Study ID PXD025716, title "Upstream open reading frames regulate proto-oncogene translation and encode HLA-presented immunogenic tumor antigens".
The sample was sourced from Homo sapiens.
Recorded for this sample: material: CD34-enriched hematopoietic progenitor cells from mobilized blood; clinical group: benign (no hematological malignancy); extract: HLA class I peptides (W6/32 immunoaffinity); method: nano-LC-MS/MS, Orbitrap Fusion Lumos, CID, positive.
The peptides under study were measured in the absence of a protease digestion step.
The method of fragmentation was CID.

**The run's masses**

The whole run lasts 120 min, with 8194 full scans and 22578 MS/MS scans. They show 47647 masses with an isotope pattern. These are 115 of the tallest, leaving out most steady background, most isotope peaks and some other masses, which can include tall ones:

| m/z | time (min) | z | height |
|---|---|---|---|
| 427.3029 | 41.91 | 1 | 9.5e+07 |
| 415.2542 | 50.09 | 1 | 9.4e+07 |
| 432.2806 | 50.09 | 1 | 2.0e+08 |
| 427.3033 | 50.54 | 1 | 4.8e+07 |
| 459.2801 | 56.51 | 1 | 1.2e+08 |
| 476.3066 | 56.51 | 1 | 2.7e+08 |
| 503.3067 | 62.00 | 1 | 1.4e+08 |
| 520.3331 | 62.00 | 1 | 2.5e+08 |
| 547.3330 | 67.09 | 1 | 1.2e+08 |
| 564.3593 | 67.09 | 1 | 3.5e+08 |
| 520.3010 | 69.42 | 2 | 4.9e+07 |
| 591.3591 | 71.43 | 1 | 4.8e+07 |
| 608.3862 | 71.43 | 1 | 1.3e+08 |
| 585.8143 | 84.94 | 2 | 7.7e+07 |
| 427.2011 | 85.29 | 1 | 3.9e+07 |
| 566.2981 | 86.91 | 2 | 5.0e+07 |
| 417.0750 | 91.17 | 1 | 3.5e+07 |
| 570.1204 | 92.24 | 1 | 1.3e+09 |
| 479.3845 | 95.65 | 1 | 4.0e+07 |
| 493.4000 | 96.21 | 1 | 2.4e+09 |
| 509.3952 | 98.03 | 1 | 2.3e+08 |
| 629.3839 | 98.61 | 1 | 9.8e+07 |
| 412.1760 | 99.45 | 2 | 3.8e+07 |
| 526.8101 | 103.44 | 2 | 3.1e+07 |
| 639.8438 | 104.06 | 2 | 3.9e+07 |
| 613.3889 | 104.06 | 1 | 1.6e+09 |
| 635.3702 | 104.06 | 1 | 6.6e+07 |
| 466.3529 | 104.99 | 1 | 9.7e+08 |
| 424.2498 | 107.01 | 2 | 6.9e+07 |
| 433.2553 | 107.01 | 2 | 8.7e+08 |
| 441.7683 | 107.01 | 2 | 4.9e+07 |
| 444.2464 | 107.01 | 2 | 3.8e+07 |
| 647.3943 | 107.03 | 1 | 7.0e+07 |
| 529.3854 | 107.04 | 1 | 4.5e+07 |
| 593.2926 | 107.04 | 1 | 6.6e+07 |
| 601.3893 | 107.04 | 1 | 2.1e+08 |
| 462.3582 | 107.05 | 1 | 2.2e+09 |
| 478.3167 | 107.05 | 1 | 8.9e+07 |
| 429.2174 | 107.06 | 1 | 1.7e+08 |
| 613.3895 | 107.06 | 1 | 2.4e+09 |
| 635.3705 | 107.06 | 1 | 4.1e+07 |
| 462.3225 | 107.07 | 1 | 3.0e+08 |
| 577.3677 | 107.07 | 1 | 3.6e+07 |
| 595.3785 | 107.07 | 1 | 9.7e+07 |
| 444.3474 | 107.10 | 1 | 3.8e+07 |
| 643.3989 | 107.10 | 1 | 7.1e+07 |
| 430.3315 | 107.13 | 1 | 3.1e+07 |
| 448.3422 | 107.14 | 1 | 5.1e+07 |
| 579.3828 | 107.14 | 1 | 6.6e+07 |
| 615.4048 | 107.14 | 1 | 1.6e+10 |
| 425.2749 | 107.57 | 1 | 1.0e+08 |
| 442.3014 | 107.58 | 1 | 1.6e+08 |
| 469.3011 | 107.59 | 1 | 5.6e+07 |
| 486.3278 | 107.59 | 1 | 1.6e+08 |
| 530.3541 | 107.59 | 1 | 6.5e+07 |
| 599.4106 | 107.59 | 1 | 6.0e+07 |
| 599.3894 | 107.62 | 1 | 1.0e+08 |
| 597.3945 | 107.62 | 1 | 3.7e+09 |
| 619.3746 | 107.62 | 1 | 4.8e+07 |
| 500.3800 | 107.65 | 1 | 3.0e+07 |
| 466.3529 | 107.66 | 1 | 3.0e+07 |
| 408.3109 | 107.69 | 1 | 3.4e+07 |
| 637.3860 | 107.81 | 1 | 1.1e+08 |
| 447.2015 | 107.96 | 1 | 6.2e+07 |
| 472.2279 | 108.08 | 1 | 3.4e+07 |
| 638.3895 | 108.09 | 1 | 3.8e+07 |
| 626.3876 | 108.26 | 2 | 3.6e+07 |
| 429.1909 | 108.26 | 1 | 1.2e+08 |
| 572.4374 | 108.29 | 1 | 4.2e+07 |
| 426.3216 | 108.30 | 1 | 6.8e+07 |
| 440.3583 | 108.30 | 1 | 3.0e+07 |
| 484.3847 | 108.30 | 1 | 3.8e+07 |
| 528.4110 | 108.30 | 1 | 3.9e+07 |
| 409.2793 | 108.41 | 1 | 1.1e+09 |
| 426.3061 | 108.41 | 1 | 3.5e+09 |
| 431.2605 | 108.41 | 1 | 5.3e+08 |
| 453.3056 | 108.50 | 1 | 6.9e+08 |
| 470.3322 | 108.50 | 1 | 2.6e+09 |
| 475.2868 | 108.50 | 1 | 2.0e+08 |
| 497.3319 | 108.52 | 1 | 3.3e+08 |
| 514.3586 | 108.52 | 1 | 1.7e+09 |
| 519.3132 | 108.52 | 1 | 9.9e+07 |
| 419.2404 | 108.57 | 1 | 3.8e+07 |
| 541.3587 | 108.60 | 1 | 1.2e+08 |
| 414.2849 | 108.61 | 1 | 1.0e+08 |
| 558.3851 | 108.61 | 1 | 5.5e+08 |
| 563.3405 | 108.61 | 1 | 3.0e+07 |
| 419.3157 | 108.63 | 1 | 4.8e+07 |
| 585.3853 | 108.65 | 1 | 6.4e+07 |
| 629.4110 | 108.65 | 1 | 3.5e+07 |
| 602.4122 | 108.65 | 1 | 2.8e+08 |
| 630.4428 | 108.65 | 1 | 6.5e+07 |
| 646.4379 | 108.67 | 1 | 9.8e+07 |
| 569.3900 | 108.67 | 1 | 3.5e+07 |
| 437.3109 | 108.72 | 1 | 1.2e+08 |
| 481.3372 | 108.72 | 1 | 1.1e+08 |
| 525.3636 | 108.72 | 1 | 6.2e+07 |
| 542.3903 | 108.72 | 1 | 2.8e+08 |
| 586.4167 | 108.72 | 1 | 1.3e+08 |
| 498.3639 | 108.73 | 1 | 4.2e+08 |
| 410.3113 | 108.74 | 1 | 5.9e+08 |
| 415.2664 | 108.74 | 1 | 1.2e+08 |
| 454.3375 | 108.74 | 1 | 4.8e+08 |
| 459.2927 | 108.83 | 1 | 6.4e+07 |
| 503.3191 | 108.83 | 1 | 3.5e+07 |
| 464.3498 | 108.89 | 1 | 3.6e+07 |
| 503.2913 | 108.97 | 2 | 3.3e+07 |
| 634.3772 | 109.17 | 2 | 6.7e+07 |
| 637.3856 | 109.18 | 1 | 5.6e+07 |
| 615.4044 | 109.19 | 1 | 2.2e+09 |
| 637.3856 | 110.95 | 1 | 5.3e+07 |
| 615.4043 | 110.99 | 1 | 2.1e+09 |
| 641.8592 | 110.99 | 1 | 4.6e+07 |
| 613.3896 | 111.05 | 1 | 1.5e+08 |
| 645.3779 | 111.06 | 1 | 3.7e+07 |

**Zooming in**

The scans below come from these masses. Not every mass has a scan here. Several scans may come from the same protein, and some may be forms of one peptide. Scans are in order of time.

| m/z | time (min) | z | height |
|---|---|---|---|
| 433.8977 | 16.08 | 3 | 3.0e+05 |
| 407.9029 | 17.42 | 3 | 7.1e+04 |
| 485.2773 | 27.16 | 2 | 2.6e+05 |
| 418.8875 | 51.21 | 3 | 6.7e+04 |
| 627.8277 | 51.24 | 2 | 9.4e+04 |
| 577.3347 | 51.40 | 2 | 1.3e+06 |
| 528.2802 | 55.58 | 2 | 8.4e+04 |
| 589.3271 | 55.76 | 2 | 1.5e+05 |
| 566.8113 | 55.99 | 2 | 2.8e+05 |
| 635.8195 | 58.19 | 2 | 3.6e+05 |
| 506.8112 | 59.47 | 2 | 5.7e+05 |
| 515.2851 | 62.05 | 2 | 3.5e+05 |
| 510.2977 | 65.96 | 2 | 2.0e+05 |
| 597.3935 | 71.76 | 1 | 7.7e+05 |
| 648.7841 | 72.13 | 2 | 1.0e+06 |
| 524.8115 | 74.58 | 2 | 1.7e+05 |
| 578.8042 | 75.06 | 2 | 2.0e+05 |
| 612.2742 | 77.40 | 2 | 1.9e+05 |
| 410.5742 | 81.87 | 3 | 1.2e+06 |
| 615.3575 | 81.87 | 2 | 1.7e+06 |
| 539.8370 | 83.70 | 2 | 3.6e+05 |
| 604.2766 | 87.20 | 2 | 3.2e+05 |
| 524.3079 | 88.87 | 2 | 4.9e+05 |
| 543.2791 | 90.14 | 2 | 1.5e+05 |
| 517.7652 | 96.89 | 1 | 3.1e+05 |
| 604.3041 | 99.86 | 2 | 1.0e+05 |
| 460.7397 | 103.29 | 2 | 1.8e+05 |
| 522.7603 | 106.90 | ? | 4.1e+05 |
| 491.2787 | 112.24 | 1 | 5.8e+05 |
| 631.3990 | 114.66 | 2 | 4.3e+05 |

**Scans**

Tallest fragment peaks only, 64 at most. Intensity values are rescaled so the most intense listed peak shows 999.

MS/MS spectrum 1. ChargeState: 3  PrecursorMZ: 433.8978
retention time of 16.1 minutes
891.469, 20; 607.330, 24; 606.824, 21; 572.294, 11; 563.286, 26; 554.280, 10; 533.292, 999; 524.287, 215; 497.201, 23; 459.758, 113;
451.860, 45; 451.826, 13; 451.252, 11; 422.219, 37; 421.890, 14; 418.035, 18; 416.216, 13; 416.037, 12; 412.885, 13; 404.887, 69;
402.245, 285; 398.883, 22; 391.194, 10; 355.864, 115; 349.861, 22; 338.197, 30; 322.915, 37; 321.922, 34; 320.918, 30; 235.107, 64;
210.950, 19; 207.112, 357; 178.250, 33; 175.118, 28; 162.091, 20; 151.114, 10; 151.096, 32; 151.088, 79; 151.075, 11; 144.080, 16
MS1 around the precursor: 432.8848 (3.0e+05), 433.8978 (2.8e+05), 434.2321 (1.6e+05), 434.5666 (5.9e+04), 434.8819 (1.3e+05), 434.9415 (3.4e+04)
Peak assignments: 175.118 [y1]; 391.194 [y3]; 338.197 [y5 2+]; 402.245 [y6 2+]; 459.758 [y7 2+]; 533.292 [y8 2+]; 355.864 [y8 3+]; 606.824 [y9 2+]; 404.887 [y9 3+]; 235.107 [b2]; 497.201 [b4]; 563.286 [b9 2+]; 524.287 [y8-H2O 2+]; 554.280 [b9-H2O 2+]; 207.112 [a2]; 607.330 [y9 2+ isotope]
Top hit: SFFDKKRSER
Probability correct: 0.99
Could also be: none in contention
Protein: DNA polymerase kappa (POLK, Q9UBT6)

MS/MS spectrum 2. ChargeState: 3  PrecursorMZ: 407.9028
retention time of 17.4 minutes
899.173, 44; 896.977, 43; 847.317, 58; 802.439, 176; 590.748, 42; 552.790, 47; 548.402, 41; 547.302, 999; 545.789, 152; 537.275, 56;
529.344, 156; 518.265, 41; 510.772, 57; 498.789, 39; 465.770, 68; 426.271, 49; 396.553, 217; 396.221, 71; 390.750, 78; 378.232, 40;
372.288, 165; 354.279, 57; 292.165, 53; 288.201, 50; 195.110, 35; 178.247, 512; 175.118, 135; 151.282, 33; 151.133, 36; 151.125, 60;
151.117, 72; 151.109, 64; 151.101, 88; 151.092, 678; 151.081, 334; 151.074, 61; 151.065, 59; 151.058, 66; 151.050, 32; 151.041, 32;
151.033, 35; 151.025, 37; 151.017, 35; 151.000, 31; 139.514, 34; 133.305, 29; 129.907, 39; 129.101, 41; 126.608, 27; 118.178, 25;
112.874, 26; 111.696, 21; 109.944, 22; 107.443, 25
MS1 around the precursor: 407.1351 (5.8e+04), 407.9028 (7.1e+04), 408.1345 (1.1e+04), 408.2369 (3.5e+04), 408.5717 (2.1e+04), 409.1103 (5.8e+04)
Peak assignments: 175.118 [y1]; 288.201 [y2]; 529.344 [y4]; 802.439 [y7]; 465.770 [y8 2+]; 547.302 [y9 2+]; 292.165 [b2]
Top hit: KYKSGEQILR
Probability correct: 0.99
Could also be: none in contention
Protein: Actin-related protein 6 (ACTR6, Q9GZN1)

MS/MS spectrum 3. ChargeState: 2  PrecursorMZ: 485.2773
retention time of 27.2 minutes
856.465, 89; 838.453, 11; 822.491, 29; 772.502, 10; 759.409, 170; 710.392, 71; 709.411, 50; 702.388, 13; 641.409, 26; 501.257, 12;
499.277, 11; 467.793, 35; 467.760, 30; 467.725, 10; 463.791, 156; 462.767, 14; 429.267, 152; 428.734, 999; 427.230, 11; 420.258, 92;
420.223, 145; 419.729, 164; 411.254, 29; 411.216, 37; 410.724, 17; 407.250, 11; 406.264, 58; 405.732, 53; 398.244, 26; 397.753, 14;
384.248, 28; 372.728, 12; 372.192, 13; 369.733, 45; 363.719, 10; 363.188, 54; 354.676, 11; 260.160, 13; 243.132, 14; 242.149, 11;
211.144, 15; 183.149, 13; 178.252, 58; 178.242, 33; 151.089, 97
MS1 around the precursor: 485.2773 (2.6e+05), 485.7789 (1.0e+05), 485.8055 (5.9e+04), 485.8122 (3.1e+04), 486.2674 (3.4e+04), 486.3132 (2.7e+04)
Peak assignments: 260.160 [y2]; 702.388 [y6]; 759.409 [y7]; 856.465 [y8]; 428.734 [y8 2+]; 211.144 [b2]; 710.392 [b7]; 838.453 [b8]; 419.729 [b8 2+]; 242.149 [y2-H2O]; 243.132 [y2-NH3]; 420.223 [y8-NH3 2+]; 410.724 [b8-H2O 2+]; 411.216 [b8-NH3 2+]; 183.149 [a2]
Top hit: IPGSRAQQL
Probability correct: 0.99
Could also be: none in contention
Protein: Inositol-3-phosphate synthase 1 (ISYNA1, Q9NPH2)

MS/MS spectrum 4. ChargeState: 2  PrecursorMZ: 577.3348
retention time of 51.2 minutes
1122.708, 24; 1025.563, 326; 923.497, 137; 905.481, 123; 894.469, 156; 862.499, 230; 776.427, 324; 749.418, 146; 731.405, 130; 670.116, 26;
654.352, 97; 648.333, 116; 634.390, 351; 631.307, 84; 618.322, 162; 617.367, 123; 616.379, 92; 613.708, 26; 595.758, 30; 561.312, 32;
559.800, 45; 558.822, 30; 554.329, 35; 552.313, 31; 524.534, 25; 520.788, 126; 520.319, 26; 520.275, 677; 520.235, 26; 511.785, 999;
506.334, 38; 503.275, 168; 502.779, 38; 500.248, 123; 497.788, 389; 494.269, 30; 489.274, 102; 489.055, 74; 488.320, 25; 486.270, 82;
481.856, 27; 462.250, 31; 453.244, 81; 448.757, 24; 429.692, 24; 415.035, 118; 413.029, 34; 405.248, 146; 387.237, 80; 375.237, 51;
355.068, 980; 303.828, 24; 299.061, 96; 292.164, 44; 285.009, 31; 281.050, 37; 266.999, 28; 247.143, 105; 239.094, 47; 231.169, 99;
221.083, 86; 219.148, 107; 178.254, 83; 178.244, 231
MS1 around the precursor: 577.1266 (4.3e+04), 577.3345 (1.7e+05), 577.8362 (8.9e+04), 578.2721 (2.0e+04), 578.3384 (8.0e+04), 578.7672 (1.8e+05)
Peak assignments: 231.169 [y2]; 506.334 [y4]; 634.390 [y5]; 749.418 [y6]; 862.499 [y7]; 1025.563 [y8]; 292.164 [b2]; 405.248 [b3]; 520.275 [b4]; 648.333 [b5]; 776.427 [b6]; 923.497 [b7]; 462.250 [b7 2+]; 511.785 [b8 2+]; 488.320 [y4-H2O]; 617.367 [y5-NH3]; 731.405 [y6-H2O]; 387.237 [b3-H2O]; 631.307 [b5-NH3]; 905.481 [b7-H2O]; 453.244 [b7-H2O 2+]; 502.779 [b8-H2O 2+]; 503.275 [b8-NH3 2+]; 219.148 [int FV-CO]; 247.143 [int FV]; 375.237 [int KFV]; 520.235 [int YIDQ]
Top hit: KYIDQKFVL
Probability correct: 0.99
Could also be: none in contention
Protein: Serine/threonine-protein phosphatase 2A 56 kDa regulatory subunit delta isoform (PPP2R5D, Q14738) (or a close relative)

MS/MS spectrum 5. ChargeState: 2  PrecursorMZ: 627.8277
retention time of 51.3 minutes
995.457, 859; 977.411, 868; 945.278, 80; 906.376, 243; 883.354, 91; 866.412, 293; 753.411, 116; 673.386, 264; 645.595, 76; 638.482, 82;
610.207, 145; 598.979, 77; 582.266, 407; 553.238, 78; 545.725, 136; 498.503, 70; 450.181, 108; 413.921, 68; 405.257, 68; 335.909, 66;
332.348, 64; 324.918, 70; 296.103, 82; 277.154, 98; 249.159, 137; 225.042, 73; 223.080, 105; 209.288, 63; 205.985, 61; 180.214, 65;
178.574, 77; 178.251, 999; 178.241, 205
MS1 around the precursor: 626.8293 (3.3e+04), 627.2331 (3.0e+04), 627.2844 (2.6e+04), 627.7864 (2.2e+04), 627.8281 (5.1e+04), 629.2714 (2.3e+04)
Peak assignments: 673.386 [y6]; 582.266 [b4]; 866.412 [b7]; 995.457 [b8]
Top hit: RYFDGNLEKL
Probability correct: 0.90
Could also be: none in contention
Protein: E3 ubiquitin-protein ligase ARIH1 (ARIH1, Q9Y4X5)

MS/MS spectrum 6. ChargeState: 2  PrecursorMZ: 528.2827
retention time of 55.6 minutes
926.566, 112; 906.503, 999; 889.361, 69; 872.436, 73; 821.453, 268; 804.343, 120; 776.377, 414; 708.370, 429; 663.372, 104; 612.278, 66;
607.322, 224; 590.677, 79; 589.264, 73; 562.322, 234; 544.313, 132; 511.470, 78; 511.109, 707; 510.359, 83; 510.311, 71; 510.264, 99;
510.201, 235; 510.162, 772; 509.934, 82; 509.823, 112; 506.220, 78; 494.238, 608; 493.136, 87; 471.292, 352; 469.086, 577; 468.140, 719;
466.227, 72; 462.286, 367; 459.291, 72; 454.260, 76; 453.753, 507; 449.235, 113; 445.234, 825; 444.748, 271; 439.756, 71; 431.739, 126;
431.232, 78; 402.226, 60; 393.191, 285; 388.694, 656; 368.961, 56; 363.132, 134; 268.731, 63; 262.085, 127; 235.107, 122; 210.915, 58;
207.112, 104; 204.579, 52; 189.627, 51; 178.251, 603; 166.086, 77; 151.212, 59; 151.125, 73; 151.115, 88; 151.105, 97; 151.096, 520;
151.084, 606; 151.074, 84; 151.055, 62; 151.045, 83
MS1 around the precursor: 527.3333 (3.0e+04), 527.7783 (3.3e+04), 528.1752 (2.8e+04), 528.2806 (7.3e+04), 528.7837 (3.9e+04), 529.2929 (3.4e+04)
Peak assignments: 393.191 [y3]; 494.238 [y4]; 607.322 [y5]; 708.370 [y6]; 821.453 [y7]; 235.107 [b2]; 449.235 [b4]; 562.322 [b5]; 663.372 [b6]; 906.503 [b8]; 453.753 [b8 2+]; 402.226 [y7-H2O 2+]; 431.232 [b4-H2O]; 544.313 [b5-H2O]; 444.748 [b8-H2O 2+]; 207.112 [a2]
Top hit: AYLTLTSRM
Probability correct: 0.99
Could also be: none in contention
Protein: Telomere-associated protein RIF1 (RIF1, Q5UIP0)

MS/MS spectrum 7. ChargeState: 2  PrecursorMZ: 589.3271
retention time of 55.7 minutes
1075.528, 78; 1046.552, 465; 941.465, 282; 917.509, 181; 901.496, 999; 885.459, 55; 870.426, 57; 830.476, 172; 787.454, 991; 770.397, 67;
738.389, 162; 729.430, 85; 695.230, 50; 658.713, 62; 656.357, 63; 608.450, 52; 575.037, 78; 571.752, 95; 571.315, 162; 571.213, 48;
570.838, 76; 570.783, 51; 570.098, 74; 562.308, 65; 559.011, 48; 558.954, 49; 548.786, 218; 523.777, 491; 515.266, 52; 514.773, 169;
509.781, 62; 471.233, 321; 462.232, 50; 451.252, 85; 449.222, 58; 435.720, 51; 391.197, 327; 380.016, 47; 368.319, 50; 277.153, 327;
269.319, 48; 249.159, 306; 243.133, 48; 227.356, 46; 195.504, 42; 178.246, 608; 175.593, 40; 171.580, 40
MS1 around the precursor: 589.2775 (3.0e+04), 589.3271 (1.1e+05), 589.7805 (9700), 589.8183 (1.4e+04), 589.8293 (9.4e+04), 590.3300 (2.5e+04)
Peak assignments: 449.222 [y4]; 562.308 [y5]; 787.454 [y7]; 901.496 [y8]; 451.252 [y8 2+]; 277.153 [b2]; 391.197 [b3]; 729.430 [b6]; 830.476 [b7]; 917.509 [b8]; 1046.552 [b9]; 523.777 [b9 2+]; 243.133 [y2-H2O]; 514.773 [b9-H2O 2+]; 515.266 [b9-NH3 2+]; 249.159 [a2]; 656.357 [int PKITSE]
Top hit: LYNPKITSEL
Probability correct: 0.99
Could also be: none in contention
Protein: Telomere-associated protein RIF1 (RIF1, Q5UIP0)

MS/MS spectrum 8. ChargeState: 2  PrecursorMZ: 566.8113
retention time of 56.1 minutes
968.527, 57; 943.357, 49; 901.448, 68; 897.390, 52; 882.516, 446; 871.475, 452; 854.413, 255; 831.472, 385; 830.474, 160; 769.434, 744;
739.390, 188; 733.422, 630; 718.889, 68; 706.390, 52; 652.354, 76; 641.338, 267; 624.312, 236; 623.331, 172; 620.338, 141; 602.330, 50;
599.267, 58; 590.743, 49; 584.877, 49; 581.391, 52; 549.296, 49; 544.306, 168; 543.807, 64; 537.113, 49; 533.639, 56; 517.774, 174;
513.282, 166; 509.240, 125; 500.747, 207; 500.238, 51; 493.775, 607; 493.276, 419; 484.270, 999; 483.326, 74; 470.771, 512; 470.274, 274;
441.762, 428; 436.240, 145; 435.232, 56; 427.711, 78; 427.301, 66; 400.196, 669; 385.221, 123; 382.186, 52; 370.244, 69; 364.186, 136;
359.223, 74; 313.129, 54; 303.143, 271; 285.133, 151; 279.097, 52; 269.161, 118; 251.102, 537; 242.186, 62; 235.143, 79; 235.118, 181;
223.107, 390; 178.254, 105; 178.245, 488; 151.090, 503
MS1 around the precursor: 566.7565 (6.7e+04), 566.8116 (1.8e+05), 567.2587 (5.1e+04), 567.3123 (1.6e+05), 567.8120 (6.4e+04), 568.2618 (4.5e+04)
Peak assignments: 303.143 [y2]; 400.196 [y3]; 513.282 [y4]; 641.338 [y5]; 769.434 [y6]; 385.221 [y6 2+]; 882.516 [y7]; 441.762 [y7 2+]; 251.102 [b2]; 364.186 [b3]; 620.338 [b5]; 733.422 [b6]; 830.474 [b7]; 484.270 [b8 2+]; 285.133 [y2-H2O]; 382.186 [y3-H2O]; 624.312 [y5-NH3]; 602.330 [b5-H2O]; 223.107 [a2]; 235.118 [int PH]; 242.186 [int LK]; 370.244 [int LKQ]; 483.326 [int LKQL]
Top hit: SYLKQLPHF
Probability correct: 0.99
Could also be: none in contention
Protein: U5 small nuclear ribonucleoprotein 200 kDa helicase (SNRNP200, O75643)

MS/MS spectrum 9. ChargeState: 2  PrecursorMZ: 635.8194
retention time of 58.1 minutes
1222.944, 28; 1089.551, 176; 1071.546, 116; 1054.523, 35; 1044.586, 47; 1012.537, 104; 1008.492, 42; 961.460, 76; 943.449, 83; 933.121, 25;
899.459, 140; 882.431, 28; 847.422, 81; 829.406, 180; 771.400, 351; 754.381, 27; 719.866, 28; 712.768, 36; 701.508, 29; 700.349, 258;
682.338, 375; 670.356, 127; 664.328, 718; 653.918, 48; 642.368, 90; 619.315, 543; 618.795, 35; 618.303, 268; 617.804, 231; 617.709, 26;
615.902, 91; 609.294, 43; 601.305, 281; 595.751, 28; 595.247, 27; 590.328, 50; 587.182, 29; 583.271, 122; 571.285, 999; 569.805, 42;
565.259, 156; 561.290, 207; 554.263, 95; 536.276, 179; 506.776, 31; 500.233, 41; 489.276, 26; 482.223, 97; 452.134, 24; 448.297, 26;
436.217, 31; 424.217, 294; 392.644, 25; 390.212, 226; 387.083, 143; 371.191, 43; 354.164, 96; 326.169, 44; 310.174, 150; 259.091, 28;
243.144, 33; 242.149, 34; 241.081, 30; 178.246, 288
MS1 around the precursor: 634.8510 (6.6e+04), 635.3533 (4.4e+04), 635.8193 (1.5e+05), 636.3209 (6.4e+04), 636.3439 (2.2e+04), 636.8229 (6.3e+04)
Peak assignments: 310.174 [y2]; 424.217 [y3]; 571.285 [y4]; 670.356 [y5]; 771.400 [y6]; 899.459 [y7]; 1012.537 [y8]; 506.776 [y8 2+]; 259.091 [b2]; 500.233 [b4]; 700.349 [b6]; 847.422 [b7]; 961.460 [b8]; 1089.551 [b9]; 554.263 [y4-NH3]; 754.381 [y6-NH3]; 882.431 [y7-NH3]; 241.081 [b2-H2O]; 354.164 [b3-H2O]; 482.223 [b4-H2O]; 583.271 [b5-H2O]; 682.338 [b6-H2O]; 829.406 [b7-H2O]; 943.449 [b8-H2O]; 1071.546 [b9-H2O]; 536.276 [b9-H2O 2+]; 242.149 [int IQ]; 243.144 [int NK]; 371.191 [int EIQ]; 390.212 [int FNK]; 489.276 [int VFNK]
Top hit: EEIQTVFNKY
Probability correct: 0.99
Could also be: none in contention
Protein: Deoxynucleotidyltransferase terminal-interacting protein 1 (DNTTIP1, Q9H147)

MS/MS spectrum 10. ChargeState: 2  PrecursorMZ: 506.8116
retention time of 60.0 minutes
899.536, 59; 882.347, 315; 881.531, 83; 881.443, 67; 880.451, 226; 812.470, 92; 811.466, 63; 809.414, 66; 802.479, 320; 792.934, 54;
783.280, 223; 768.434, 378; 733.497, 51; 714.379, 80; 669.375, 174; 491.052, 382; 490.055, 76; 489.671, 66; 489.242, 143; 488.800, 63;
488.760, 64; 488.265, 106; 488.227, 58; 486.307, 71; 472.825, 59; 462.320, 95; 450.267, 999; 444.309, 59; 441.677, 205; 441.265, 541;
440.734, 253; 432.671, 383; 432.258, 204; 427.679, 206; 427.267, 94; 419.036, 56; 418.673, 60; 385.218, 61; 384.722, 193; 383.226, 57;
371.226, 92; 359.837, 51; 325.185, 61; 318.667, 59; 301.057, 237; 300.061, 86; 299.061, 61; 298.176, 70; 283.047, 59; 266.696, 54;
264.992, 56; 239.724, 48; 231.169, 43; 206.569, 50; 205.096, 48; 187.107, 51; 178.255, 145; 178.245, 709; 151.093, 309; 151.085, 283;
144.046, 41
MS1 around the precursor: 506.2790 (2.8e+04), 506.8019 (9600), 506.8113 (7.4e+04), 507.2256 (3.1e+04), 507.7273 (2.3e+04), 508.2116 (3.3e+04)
Peak assignments: 802.479 [y7]; 899.536 [y8]; 450.267 [y8 2+]; 298.176 [b3]; 768.434 [b7]; 384.722 [b7 2+]; 881.531 [b8]; 441.265 [b8 2+]; 432.258 [b8-H2O 2+]
Top hit: IPSIRNSIL
Probability correct: 0.80
Could also be: other, 0.20

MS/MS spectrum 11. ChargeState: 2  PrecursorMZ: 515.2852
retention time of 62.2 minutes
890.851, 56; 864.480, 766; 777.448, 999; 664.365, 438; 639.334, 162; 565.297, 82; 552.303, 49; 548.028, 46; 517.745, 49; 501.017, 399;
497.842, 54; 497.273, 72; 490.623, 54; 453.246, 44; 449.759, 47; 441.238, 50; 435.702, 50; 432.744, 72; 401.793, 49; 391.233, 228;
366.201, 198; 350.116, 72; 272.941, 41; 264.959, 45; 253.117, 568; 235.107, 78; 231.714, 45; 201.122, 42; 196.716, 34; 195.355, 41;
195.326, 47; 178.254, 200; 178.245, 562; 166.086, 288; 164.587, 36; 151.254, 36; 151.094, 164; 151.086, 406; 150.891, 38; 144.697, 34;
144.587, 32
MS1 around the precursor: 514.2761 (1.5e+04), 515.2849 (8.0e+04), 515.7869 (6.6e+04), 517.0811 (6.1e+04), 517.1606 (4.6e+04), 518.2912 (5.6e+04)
Peak assignments: 166.086 [y1]; 253.117 [y2]; 366.201 [y3]; 552.303 [y5]; 639.334 [y6]; 391.233 [b3]; 565.297 [b5]; 664.365 [b6]; 777.448 [b7]; 864.480 [b8]; 432.744 [b8 2+]; 235.107 [y2-H2O]; 201.122 [int LS]
Top hit: KYVSSVLSF
Probability correct: 0.99
Could also be: none in contention
Protein: E3 ubiquitin-protein ligase listerin (LTN1, O94822)

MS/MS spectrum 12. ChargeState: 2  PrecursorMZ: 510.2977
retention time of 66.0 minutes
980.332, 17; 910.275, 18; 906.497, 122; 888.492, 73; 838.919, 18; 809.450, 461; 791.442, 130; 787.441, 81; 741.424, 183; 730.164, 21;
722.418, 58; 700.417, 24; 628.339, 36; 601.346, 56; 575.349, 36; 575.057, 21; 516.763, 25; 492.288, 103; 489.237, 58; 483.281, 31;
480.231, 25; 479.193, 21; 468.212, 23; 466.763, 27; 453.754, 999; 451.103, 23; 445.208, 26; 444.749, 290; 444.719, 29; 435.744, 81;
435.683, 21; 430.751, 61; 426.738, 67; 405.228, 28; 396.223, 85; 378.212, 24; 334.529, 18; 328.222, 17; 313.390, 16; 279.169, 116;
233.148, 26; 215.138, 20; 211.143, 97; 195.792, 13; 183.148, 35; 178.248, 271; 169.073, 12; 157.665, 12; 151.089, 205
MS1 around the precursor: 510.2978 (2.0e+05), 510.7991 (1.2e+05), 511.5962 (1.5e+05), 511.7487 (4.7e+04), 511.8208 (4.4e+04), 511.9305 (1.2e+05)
Peak assignments: 233.148 [y2]; 575.349 [y5]; 722.418 [y6]; 809.450 [y7]; 405.228 [y7 2+]; 906.497 [y8]; 453.754 [y8 2+]; 211.143 [b2]; 601.346 [b5]; 700.417 [b6]; 787.441 [b7]; 888.492 [b8]; 444.749 [b8 2+]; 215.138 [y2-H2O]; 791.442 [y7-H2O]; 396.223 [y7-H2O 2+]; 435.744 [b8-H2O 2+]; 183.148 [a2]
Top hit: LPSFRVSTL
Probability correct: 0.99
Could also be: none in contention
Protein: Microtubule-associated serine/threonine-protein kinase 4 (MAST4, O15021)

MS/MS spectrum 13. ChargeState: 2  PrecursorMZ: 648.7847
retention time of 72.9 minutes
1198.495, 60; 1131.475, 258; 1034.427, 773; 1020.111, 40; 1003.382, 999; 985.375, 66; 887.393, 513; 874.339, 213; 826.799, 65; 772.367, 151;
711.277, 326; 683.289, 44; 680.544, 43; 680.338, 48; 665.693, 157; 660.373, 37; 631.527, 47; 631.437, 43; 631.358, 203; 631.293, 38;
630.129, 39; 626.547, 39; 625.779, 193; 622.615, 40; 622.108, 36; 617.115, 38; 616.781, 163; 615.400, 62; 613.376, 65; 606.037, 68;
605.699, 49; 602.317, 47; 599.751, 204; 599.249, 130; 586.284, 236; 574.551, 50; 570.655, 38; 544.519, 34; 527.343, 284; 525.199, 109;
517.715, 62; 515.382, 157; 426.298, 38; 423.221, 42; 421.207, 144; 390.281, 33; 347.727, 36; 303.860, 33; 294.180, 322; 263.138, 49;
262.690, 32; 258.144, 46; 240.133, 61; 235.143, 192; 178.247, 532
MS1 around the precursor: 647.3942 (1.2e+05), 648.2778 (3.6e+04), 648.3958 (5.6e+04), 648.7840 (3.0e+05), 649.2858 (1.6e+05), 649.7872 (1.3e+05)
Peak assignments: 294.180 [y2]; 423.221 [y3]; 586.284 [y4]; 772.367 [y5]; 887.393 [y6]; 1034.427 [y7]; 517.715 [y7 2+]; 599.249 [y8 2+]; 263.138 [b2]; 525.199 [b4]; 711.277 [b5]; 874.339 [b6]; 1003.382 [b7]; 1131.475 [b8]; 985.375 [b7-H2O]; 235.143 [a2]; 616.781 [prec-CH4SO 2+]; 240.133 [int EK-H2O]; 258.144 [int EK]; 421.207 [int YEK]
Top hit: VYM[+15.9949]DWYEKF
Probability correct: 0.99
Could also be: none in contention
Protein: U5 small nuclear ribonucleoprotein 200 kDa helicase (SNRNP200, O75643)

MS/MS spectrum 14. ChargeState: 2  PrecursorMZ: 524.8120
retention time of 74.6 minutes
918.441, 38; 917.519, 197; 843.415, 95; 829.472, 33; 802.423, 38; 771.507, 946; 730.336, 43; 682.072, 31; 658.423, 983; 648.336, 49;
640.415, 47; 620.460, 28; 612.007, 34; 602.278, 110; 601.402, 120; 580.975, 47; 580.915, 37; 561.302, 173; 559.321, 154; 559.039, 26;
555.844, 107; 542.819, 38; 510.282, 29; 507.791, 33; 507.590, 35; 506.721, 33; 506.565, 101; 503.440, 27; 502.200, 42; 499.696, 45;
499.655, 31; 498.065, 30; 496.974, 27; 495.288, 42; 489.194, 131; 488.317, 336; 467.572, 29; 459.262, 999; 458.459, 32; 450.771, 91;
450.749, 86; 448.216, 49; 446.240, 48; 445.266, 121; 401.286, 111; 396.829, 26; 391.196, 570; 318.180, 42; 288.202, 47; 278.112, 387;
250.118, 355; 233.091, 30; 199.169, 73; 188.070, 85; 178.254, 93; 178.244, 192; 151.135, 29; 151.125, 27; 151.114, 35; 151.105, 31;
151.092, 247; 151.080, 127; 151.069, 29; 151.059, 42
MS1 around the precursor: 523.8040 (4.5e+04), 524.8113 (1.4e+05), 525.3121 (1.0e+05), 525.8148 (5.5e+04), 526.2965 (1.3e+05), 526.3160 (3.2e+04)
Peak assignments: 288.202 [y2]; 401.286 [y3]; 488.317 [y4]; 601.402 [y5]; 658.423 [y6]; 771.507 [y7]; 278.112 [b2]; 391.196 [b3]; 448.216 [b4]; 561.302 [b5]; 648.336 [b6]; 917.519 [b8]; 459.262 [b8 2+]; 640.415 [y6-H2O]; 450.749 [b8-NH3 2+]; 250.118 [a2]
Top hit: NYIGISLRI
Probability correct: 0.99
Could also be: none in contention
Protein: DnaJ homolog subfamily C member 13 (DNAJC13, O75165)

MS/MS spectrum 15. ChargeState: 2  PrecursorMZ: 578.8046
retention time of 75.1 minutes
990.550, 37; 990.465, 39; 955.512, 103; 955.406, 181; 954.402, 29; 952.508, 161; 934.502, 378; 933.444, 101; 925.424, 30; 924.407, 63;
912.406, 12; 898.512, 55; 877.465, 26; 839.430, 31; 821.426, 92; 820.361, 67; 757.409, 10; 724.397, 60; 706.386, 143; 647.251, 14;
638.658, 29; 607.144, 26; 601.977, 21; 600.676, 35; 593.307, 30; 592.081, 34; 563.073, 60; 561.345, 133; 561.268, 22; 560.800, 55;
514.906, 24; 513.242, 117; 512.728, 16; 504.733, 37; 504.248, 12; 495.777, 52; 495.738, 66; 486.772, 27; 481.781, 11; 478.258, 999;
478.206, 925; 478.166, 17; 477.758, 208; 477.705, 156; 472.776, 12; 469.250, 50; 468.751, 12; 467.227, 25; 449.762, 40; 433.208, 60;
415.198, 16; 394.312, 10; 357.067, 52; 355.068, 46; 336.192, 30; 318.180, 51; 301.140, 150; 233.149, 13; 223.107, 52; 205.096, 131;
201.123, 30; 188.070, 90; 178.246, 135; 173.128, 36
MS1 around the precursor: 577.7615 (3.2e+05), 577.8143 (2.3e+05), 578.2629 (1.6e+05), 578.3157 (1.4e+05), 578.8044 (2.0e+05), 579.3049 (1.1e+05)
Peak assignments: 205.096 [y1]; 318.180 [y2]; 433.208 [y3]; 898.512 [y7]; 449.762 [y7 2+]; 724.397 [b6]; 839.430 [b7]; 952.508 [b8]; 415.198 [y3-H2O]; 593.307 [b5-H2O]; 706.386 [b6-H2O]; 934.502 [b8-H2O]
Top hit: EEPRVIDLW
Probability correct: 0.99
Could also be: none in contention
Protein: Alpha-2-macroglobulin receptor-associated protein (LRPAP1, P30533)

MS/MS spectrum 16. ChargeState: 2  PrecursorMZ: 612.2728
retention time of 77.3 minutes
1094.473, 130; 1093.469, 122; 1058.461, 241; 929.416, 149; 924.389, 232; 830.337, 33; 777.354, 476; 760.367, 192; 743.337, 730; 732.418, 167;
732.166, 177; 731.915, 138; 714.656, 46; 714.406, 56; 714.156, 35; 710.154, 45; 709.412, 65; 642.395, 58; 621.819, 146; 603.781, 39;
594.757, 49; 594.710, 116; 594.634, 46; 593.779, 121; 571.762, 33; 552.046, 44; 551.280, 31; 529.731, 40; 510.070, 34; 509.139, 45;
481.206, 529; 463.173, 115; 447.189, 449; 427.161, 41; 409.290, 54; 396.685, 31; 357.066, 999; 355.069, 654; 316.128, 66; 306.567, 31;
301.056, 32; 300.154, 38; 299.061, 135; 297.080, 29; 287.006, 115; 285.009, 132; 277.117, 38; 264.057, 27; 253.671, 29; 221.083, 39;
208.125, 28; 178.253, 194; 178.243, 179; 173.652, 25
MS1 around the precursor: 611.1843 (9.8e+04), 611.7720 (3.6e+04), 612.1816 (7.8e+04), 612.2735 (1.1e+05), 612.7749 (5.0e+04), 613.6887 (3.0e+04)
Peak assignments: 481.206 [y3]; 777.354 [y6]; 924.389 [y7]; 300.154 [b3]; 447.189 [b4]; 743.337 [b7]; 929.416 [b8]; 1058.461 [b9]; 277.117 [y2-H2O]; 551.280 [b6-CH4SO]
Top hit: AEVM[+15.9949]PAQWEF
Probability correct: 0.99
Could also be: none in contention
Protein: Glutamine synthetase (GLUL, P15104)

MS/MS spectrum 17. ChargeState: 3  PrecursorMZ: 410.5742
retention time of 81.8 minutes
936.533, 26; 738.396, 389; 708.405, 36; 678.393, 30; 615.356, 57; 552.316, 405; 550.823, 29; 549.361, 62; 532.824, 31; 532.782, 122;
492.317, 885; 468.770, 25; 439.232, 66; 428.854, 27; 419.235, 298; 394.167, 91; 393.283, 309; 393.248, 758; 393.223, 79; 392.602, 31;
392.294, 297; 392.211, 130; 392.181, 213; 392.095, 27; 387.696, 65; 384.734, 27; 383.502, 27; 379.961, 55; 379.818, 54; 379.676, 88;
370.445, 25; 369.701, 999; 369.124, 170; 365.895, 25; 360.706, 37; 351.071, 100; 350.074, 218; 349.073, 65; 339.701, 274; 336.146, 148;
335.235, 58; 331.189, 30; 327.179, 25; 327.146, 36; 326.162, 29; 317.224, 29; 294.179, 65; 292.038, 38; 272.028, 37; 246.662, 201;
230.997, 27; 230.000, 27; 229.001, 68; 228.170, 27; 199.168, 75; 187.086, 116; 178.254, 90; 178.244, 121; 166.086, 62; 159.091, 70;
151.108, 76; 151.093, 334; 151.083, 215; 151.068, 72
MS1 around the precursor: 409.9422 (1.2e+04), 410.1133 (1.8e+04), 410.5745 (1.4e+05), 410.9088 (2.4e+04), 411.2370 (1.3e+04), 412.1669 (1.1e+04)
Peak assignments: 166.086 [y1]; 294.179 [y2]; 393.248 [y3]; 492.317 [y4]; 246.662 [y4 2+]; 678.393 [y5]; 339.701 [y5 2+]; 439.232 [b3]; 552.316 [b4]; 738.396 [b5]; 369.701 [b5 2+]; 419.235 [b6 2+]; 936.533 [b7]; 468.770 [b7 2+]; 331.189 [y5-NH3 2+]; 615.356 [prec 2+]; 228.170 [int VK]; 159.091 [immonium W]
Top hit: KYFLWVVKF
Probability correct: 0.99
Could also be: none in contention
Protein: Growth factor receptor-bound protein 2 (GRB2, P62993)

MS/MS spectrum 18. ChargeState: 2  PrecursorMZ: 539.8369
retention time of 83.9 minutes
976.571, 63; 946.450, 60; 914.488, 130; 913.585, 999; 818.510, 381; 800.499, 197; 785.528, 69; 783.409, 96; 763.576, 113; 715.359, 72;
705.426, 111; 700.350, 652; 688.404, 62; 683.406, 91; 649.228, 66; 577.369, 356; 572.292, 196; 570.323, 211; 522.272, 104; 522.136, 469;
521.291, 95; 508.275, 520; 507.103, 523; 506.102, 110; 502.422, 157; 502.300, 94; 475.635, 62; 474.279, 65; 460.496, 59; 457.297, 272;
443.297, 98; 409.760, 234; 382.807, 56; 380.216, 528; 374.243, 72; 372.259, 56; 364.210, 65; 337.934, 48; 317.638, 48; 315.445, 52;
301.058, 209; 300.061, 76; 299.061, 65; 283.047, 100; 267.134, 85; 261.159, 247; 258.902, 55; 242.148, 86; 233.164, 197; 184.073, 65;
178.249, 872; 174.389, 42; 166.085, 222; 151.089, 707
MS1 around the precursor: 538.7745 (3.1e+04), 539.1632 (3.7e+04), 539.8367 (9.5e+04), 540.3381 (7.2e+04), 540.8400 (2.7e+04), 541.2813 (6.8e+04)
Peak assignments: 166.085 [y1]; 577.369 [y5]; 705.426 [y6]; 818.510 [y7]; 409.760 [y7 2+]; 261.159 [b2]; 374.243 [b3]; 502.300 [b4]; 800.499 [b7]; 913.585 [b8]; 457.297 [b8 2+]; 688.404 [y6-NH3]; 233.164 [a2]
Top hit: LFIQGKLLF
Probability correct: 0.99
Could also be: none in contention
Protein: Protein ARMCX6 (ARMCX6, Q7L4S7)

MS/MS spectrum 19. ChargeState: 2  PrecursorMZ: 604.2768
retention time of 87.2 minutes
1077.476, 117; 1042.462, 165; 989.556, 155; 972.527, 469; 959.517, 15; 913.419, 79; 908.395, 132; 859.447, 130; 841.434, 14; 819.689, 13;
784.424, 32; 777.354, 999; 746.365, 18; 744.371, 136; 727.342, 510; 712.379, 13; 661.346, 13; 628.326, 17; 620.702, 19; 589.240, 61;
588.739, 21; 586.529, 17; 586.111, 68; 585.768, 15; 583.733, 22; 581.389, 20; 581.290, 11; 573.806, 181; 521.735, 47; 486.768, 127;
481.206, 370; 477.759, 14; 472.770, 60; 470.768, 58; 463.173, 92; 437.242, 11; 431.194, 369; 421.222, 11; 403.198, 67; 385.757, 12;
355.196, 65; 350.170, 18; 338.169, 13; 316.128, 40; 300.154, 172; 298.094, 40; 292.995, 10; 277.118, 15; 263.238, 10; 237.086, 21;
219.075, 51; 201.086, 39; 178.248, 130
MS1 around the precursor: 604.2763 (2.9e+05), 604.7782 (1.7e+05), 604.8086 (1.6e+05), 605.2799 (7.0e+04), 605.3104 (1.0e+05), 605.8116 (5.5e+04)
Relative to scan 16, the neutral mass is about 15.99 Da lighter. The peaks in common include that scan's b3, y3 and y6. Moved by the same mass: scan 16's b4 to 431.194, b7 to 727.342, b8 to 913.419, b9 to 1042.462, y7 to 908.395.
Peak assignments: 481.206 [y3]; 777.354 [y6]; 908.395 [y7]; 201.086 [b2]; 300.154 [b3]; 431.194 [b4]; 727.342 [b7]; 913.419 [b8]; 1042.462 [b9]; 277.118 [y2-H2O]; 403.198 [a4]; 316.128 [int WE]
Top hit: AEVMPAQWEF
Probability correct: 0.99
Could also be: none in contention
Protein: Glutamine synthetase (GLUL, P15104)

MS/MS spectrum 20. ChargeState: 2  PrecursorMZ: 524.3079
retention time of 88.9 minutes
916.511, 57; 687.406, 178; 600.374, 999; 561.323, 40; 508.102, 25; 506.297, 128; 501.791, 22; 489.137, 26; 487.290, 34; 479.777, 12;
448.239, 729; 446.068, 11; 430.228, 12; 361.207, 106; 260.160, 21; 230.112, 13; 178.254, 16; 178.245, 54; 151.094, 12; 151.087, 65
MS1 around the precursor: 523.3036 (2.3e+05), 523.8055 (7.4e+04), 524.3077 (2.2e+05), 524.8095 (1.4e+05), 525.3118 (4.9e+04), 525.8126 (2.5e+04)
Peak assignments: 260.160 [y2]; 361.207 [y3]; 448.239 [y4]; 561.323 [y5]; 487.290 [b4]; 600.374 [b5]; 687.406 [b6]; 916.511 [b8]; 430.228 [y4-H2O]; 230.112 [int TQ]
Top hit: PYLLISTQI
Probability correct: 0.99
Could also be: none in contention
Protein: GTP cyclohydrolase 1 feedback regulatory protein (GCHFR, P30047)

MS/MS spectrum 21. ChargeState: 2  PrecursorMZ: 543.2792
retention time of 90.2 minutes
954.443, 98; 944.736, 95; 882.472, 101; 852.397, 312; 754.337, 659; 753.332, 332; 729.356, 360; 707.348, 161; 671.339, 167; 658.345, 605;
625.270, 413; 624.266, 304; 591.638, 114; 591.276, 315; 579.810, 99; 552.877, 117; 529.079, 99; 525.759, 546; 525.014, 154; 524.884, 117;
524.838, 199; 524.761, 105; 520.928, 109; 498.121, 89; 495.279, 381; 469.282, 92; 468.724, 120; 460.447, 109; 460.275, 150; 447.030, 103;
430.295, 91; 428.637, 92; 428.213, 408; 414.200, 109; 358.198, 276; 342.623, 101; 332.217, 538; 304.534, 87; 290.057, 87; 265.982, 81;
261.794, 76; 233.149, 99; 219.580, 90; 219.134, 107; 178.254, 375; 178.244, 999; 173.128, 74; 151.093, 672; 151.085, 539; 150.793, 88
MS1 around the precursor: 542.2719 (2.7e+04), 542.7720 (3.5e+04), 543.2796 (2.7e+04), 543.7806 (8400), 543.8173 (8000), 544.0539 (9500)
Peak assignments: 219.134 [y2]; 332.217 [y3]; 495.279 [y4]; 658.345 [y5]; 428.213 [b4]; 591.276 [b5]; 754.337 [b6]; 954.443 [b8]
Top hit: GELQYYLSL
Probability correct: 0.99
Could also be: none in contention
Protein: U5 small nuclear ribonucleoprotein 200 kDa helicase (SNRNP200, O75643)

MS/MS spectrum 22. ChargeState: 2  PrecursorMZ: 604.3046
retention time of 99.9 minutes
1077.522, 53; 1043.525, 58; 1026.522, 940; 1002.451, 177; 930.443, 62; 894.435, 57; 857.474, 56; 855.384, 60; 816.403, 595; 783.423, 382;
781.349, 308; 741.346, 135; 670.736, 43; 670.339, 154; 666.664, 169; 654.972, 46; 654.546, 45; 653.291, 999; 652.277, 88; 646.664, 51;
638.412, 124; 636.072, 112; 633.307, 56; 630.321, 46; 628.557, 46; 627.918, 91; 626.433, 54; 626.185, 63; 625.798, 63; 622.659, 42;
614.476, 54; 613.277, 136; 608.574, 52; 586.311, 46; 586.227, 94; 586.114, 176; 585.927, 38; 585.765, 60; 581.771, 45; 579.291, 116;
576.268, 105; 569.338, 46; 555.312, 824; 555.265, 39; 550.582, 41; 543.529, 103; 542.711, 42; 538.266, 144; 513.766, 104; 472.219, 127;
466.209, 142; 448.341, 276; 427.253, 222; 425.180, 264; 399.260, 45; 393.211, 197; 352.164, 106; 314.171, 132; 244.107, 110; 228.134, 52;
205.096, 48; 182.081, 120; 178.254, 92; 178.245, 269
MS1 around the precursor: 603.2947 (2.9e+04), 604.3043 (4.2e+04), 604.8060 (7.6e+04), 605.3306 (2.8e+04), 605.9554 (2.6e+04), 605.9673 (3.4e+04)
Peak assignments: 182.081 [y1]; 425.180 [y3]; 538.266 [y4]; 653.291 [y5]; 781.349 [y6]; 894.435 [y7]; 314.171 [b3]; 427.253 [b4]; 555.312 [b5]; 670.339 [b6]; 783.423 [b7]; 1026.522 [b9]; 399.260 [a4]; 244.107 [int GW]; 472.219 [int DLGW]
Top hit: AELLQDLGWY
Probability correct: 0.99
Could also be: none in contention
Protein: Dual adapter for phosphotyrosine and 3-phosphotyrosine and 3-phosphoinositide (DAPP1, Q9UN19)

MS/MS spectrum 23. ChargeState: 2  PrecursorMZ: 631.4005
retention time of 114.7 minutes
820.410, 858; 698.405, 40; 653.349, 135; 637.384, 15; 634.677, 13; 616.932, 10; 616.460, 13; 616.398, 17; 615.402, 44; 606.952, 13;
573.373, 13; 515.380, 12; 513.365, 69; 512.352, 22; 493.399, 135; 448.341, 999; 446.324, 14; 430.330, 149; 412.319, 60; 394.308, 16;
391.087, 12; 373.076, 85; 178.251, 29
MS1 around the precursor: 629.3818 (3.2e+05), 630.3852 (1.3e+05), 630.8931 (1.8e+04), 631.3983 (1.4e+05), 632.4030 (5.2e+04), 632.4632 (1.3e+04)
Peak assignments: none made
Top hit: no peptide assigned

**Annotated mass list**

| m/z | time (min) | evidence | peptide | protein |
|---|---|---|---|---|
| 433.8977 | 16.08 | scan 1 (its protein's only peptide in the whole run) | SFFDKKRSER | POLK (rests on one peptide) |
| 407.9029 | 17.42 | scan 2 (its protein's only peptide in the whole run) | KYKSGEQILR | ACTR6 (rests on one peptide) |
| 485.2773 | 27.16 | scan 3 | IPGSRAQQL | ISYNA1 |
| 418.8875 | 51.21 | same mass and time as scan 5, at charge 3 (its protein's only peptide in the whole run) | RYFDGNLEKL | ARIH1 (rests on one peptide) |
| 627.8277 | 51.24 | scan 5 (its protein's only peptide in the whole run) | RYFDGNLEKL | ARIH1 (rests on one peptide) |
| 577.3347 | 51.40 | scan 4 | KYIDQKFVL | PPP2R5D (or a close relative) |
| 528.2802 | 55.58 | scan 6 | AYLTLTSRM | RIF1 |
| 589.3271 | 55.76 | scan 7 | LYNPKITSEL | RIF1 |
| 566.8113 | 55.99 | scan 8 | SYLKQLPHF | SNRNP200 |
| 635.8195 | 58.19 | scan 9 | EEIQTVFNKY | DNTTIP1 |
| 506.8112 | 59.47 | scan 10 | IPSIRNSIL (uncertain) | - |
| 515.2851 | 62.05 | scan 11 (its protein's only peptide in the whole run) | KYVSSVLSF | LTN1 (rests on one peptide) |
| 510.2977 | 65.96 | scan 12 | LPSFRVSTL | MAST4 |
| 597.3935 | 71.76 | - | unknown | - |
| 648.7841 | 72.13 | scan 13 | VYM[+15.9949]DWYEKF | SNRNP200 |
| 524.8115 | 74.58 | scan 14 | NYIGISLRI | DNAJC13 |
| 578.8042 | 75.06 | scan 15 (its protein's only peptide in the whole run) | EEPRVIDLW | LRPAP1 (rests on one peptide) |
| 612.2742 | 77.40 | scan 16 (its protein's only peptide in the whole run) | AEVM[+15.9949]PAQWEF | GLUL (rests on one peptide) |
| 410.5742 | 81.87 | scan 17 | KYFLWVVKF | GRB2 |
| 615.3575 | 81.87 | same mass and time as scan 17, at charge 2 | KYFLWVVKF | GRB2 |
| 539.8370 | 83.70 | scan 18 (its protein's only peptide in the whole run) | LFIQGKLLF | ARMCX6 (rests on one peptide) |
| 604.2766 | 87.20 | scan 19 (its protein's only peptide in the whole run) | AEVMPAQWEF | GLUL (rests on one peptide) |
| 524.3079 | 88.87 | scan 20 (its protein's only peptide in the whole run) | PYLLISTQI | GCHFR (rests on one peptide) |
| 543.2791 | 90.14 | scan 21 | GELQYYLSL | SNRNP200 |
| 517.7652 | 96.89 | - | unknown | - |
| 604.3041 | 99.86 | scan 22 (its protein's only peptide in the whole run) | AELLQDLGWY | DAPP1 (rests on one peptide) |
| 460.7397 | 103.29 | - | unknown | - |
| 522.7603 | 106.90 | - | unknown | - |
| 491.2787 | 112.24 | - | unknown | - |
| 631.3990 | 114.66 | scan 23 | unknown | - |

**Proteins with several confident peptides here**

- Scans 6 and 7: 2 peptides of Telomere-associated protein RIF1 (RIF1, Q5UIP0). These scans cover residues 29-37 and 83-92 of its 2472 residues.
- Scans 8, 13 and 21: 3 peptides of U5 small nuclear ribonucleoprotein 200 kDa helicase (SNRNP200, O75643). These scans cover residues 874-882, 1389-1397 and 1958-1966 of its 2136 residues.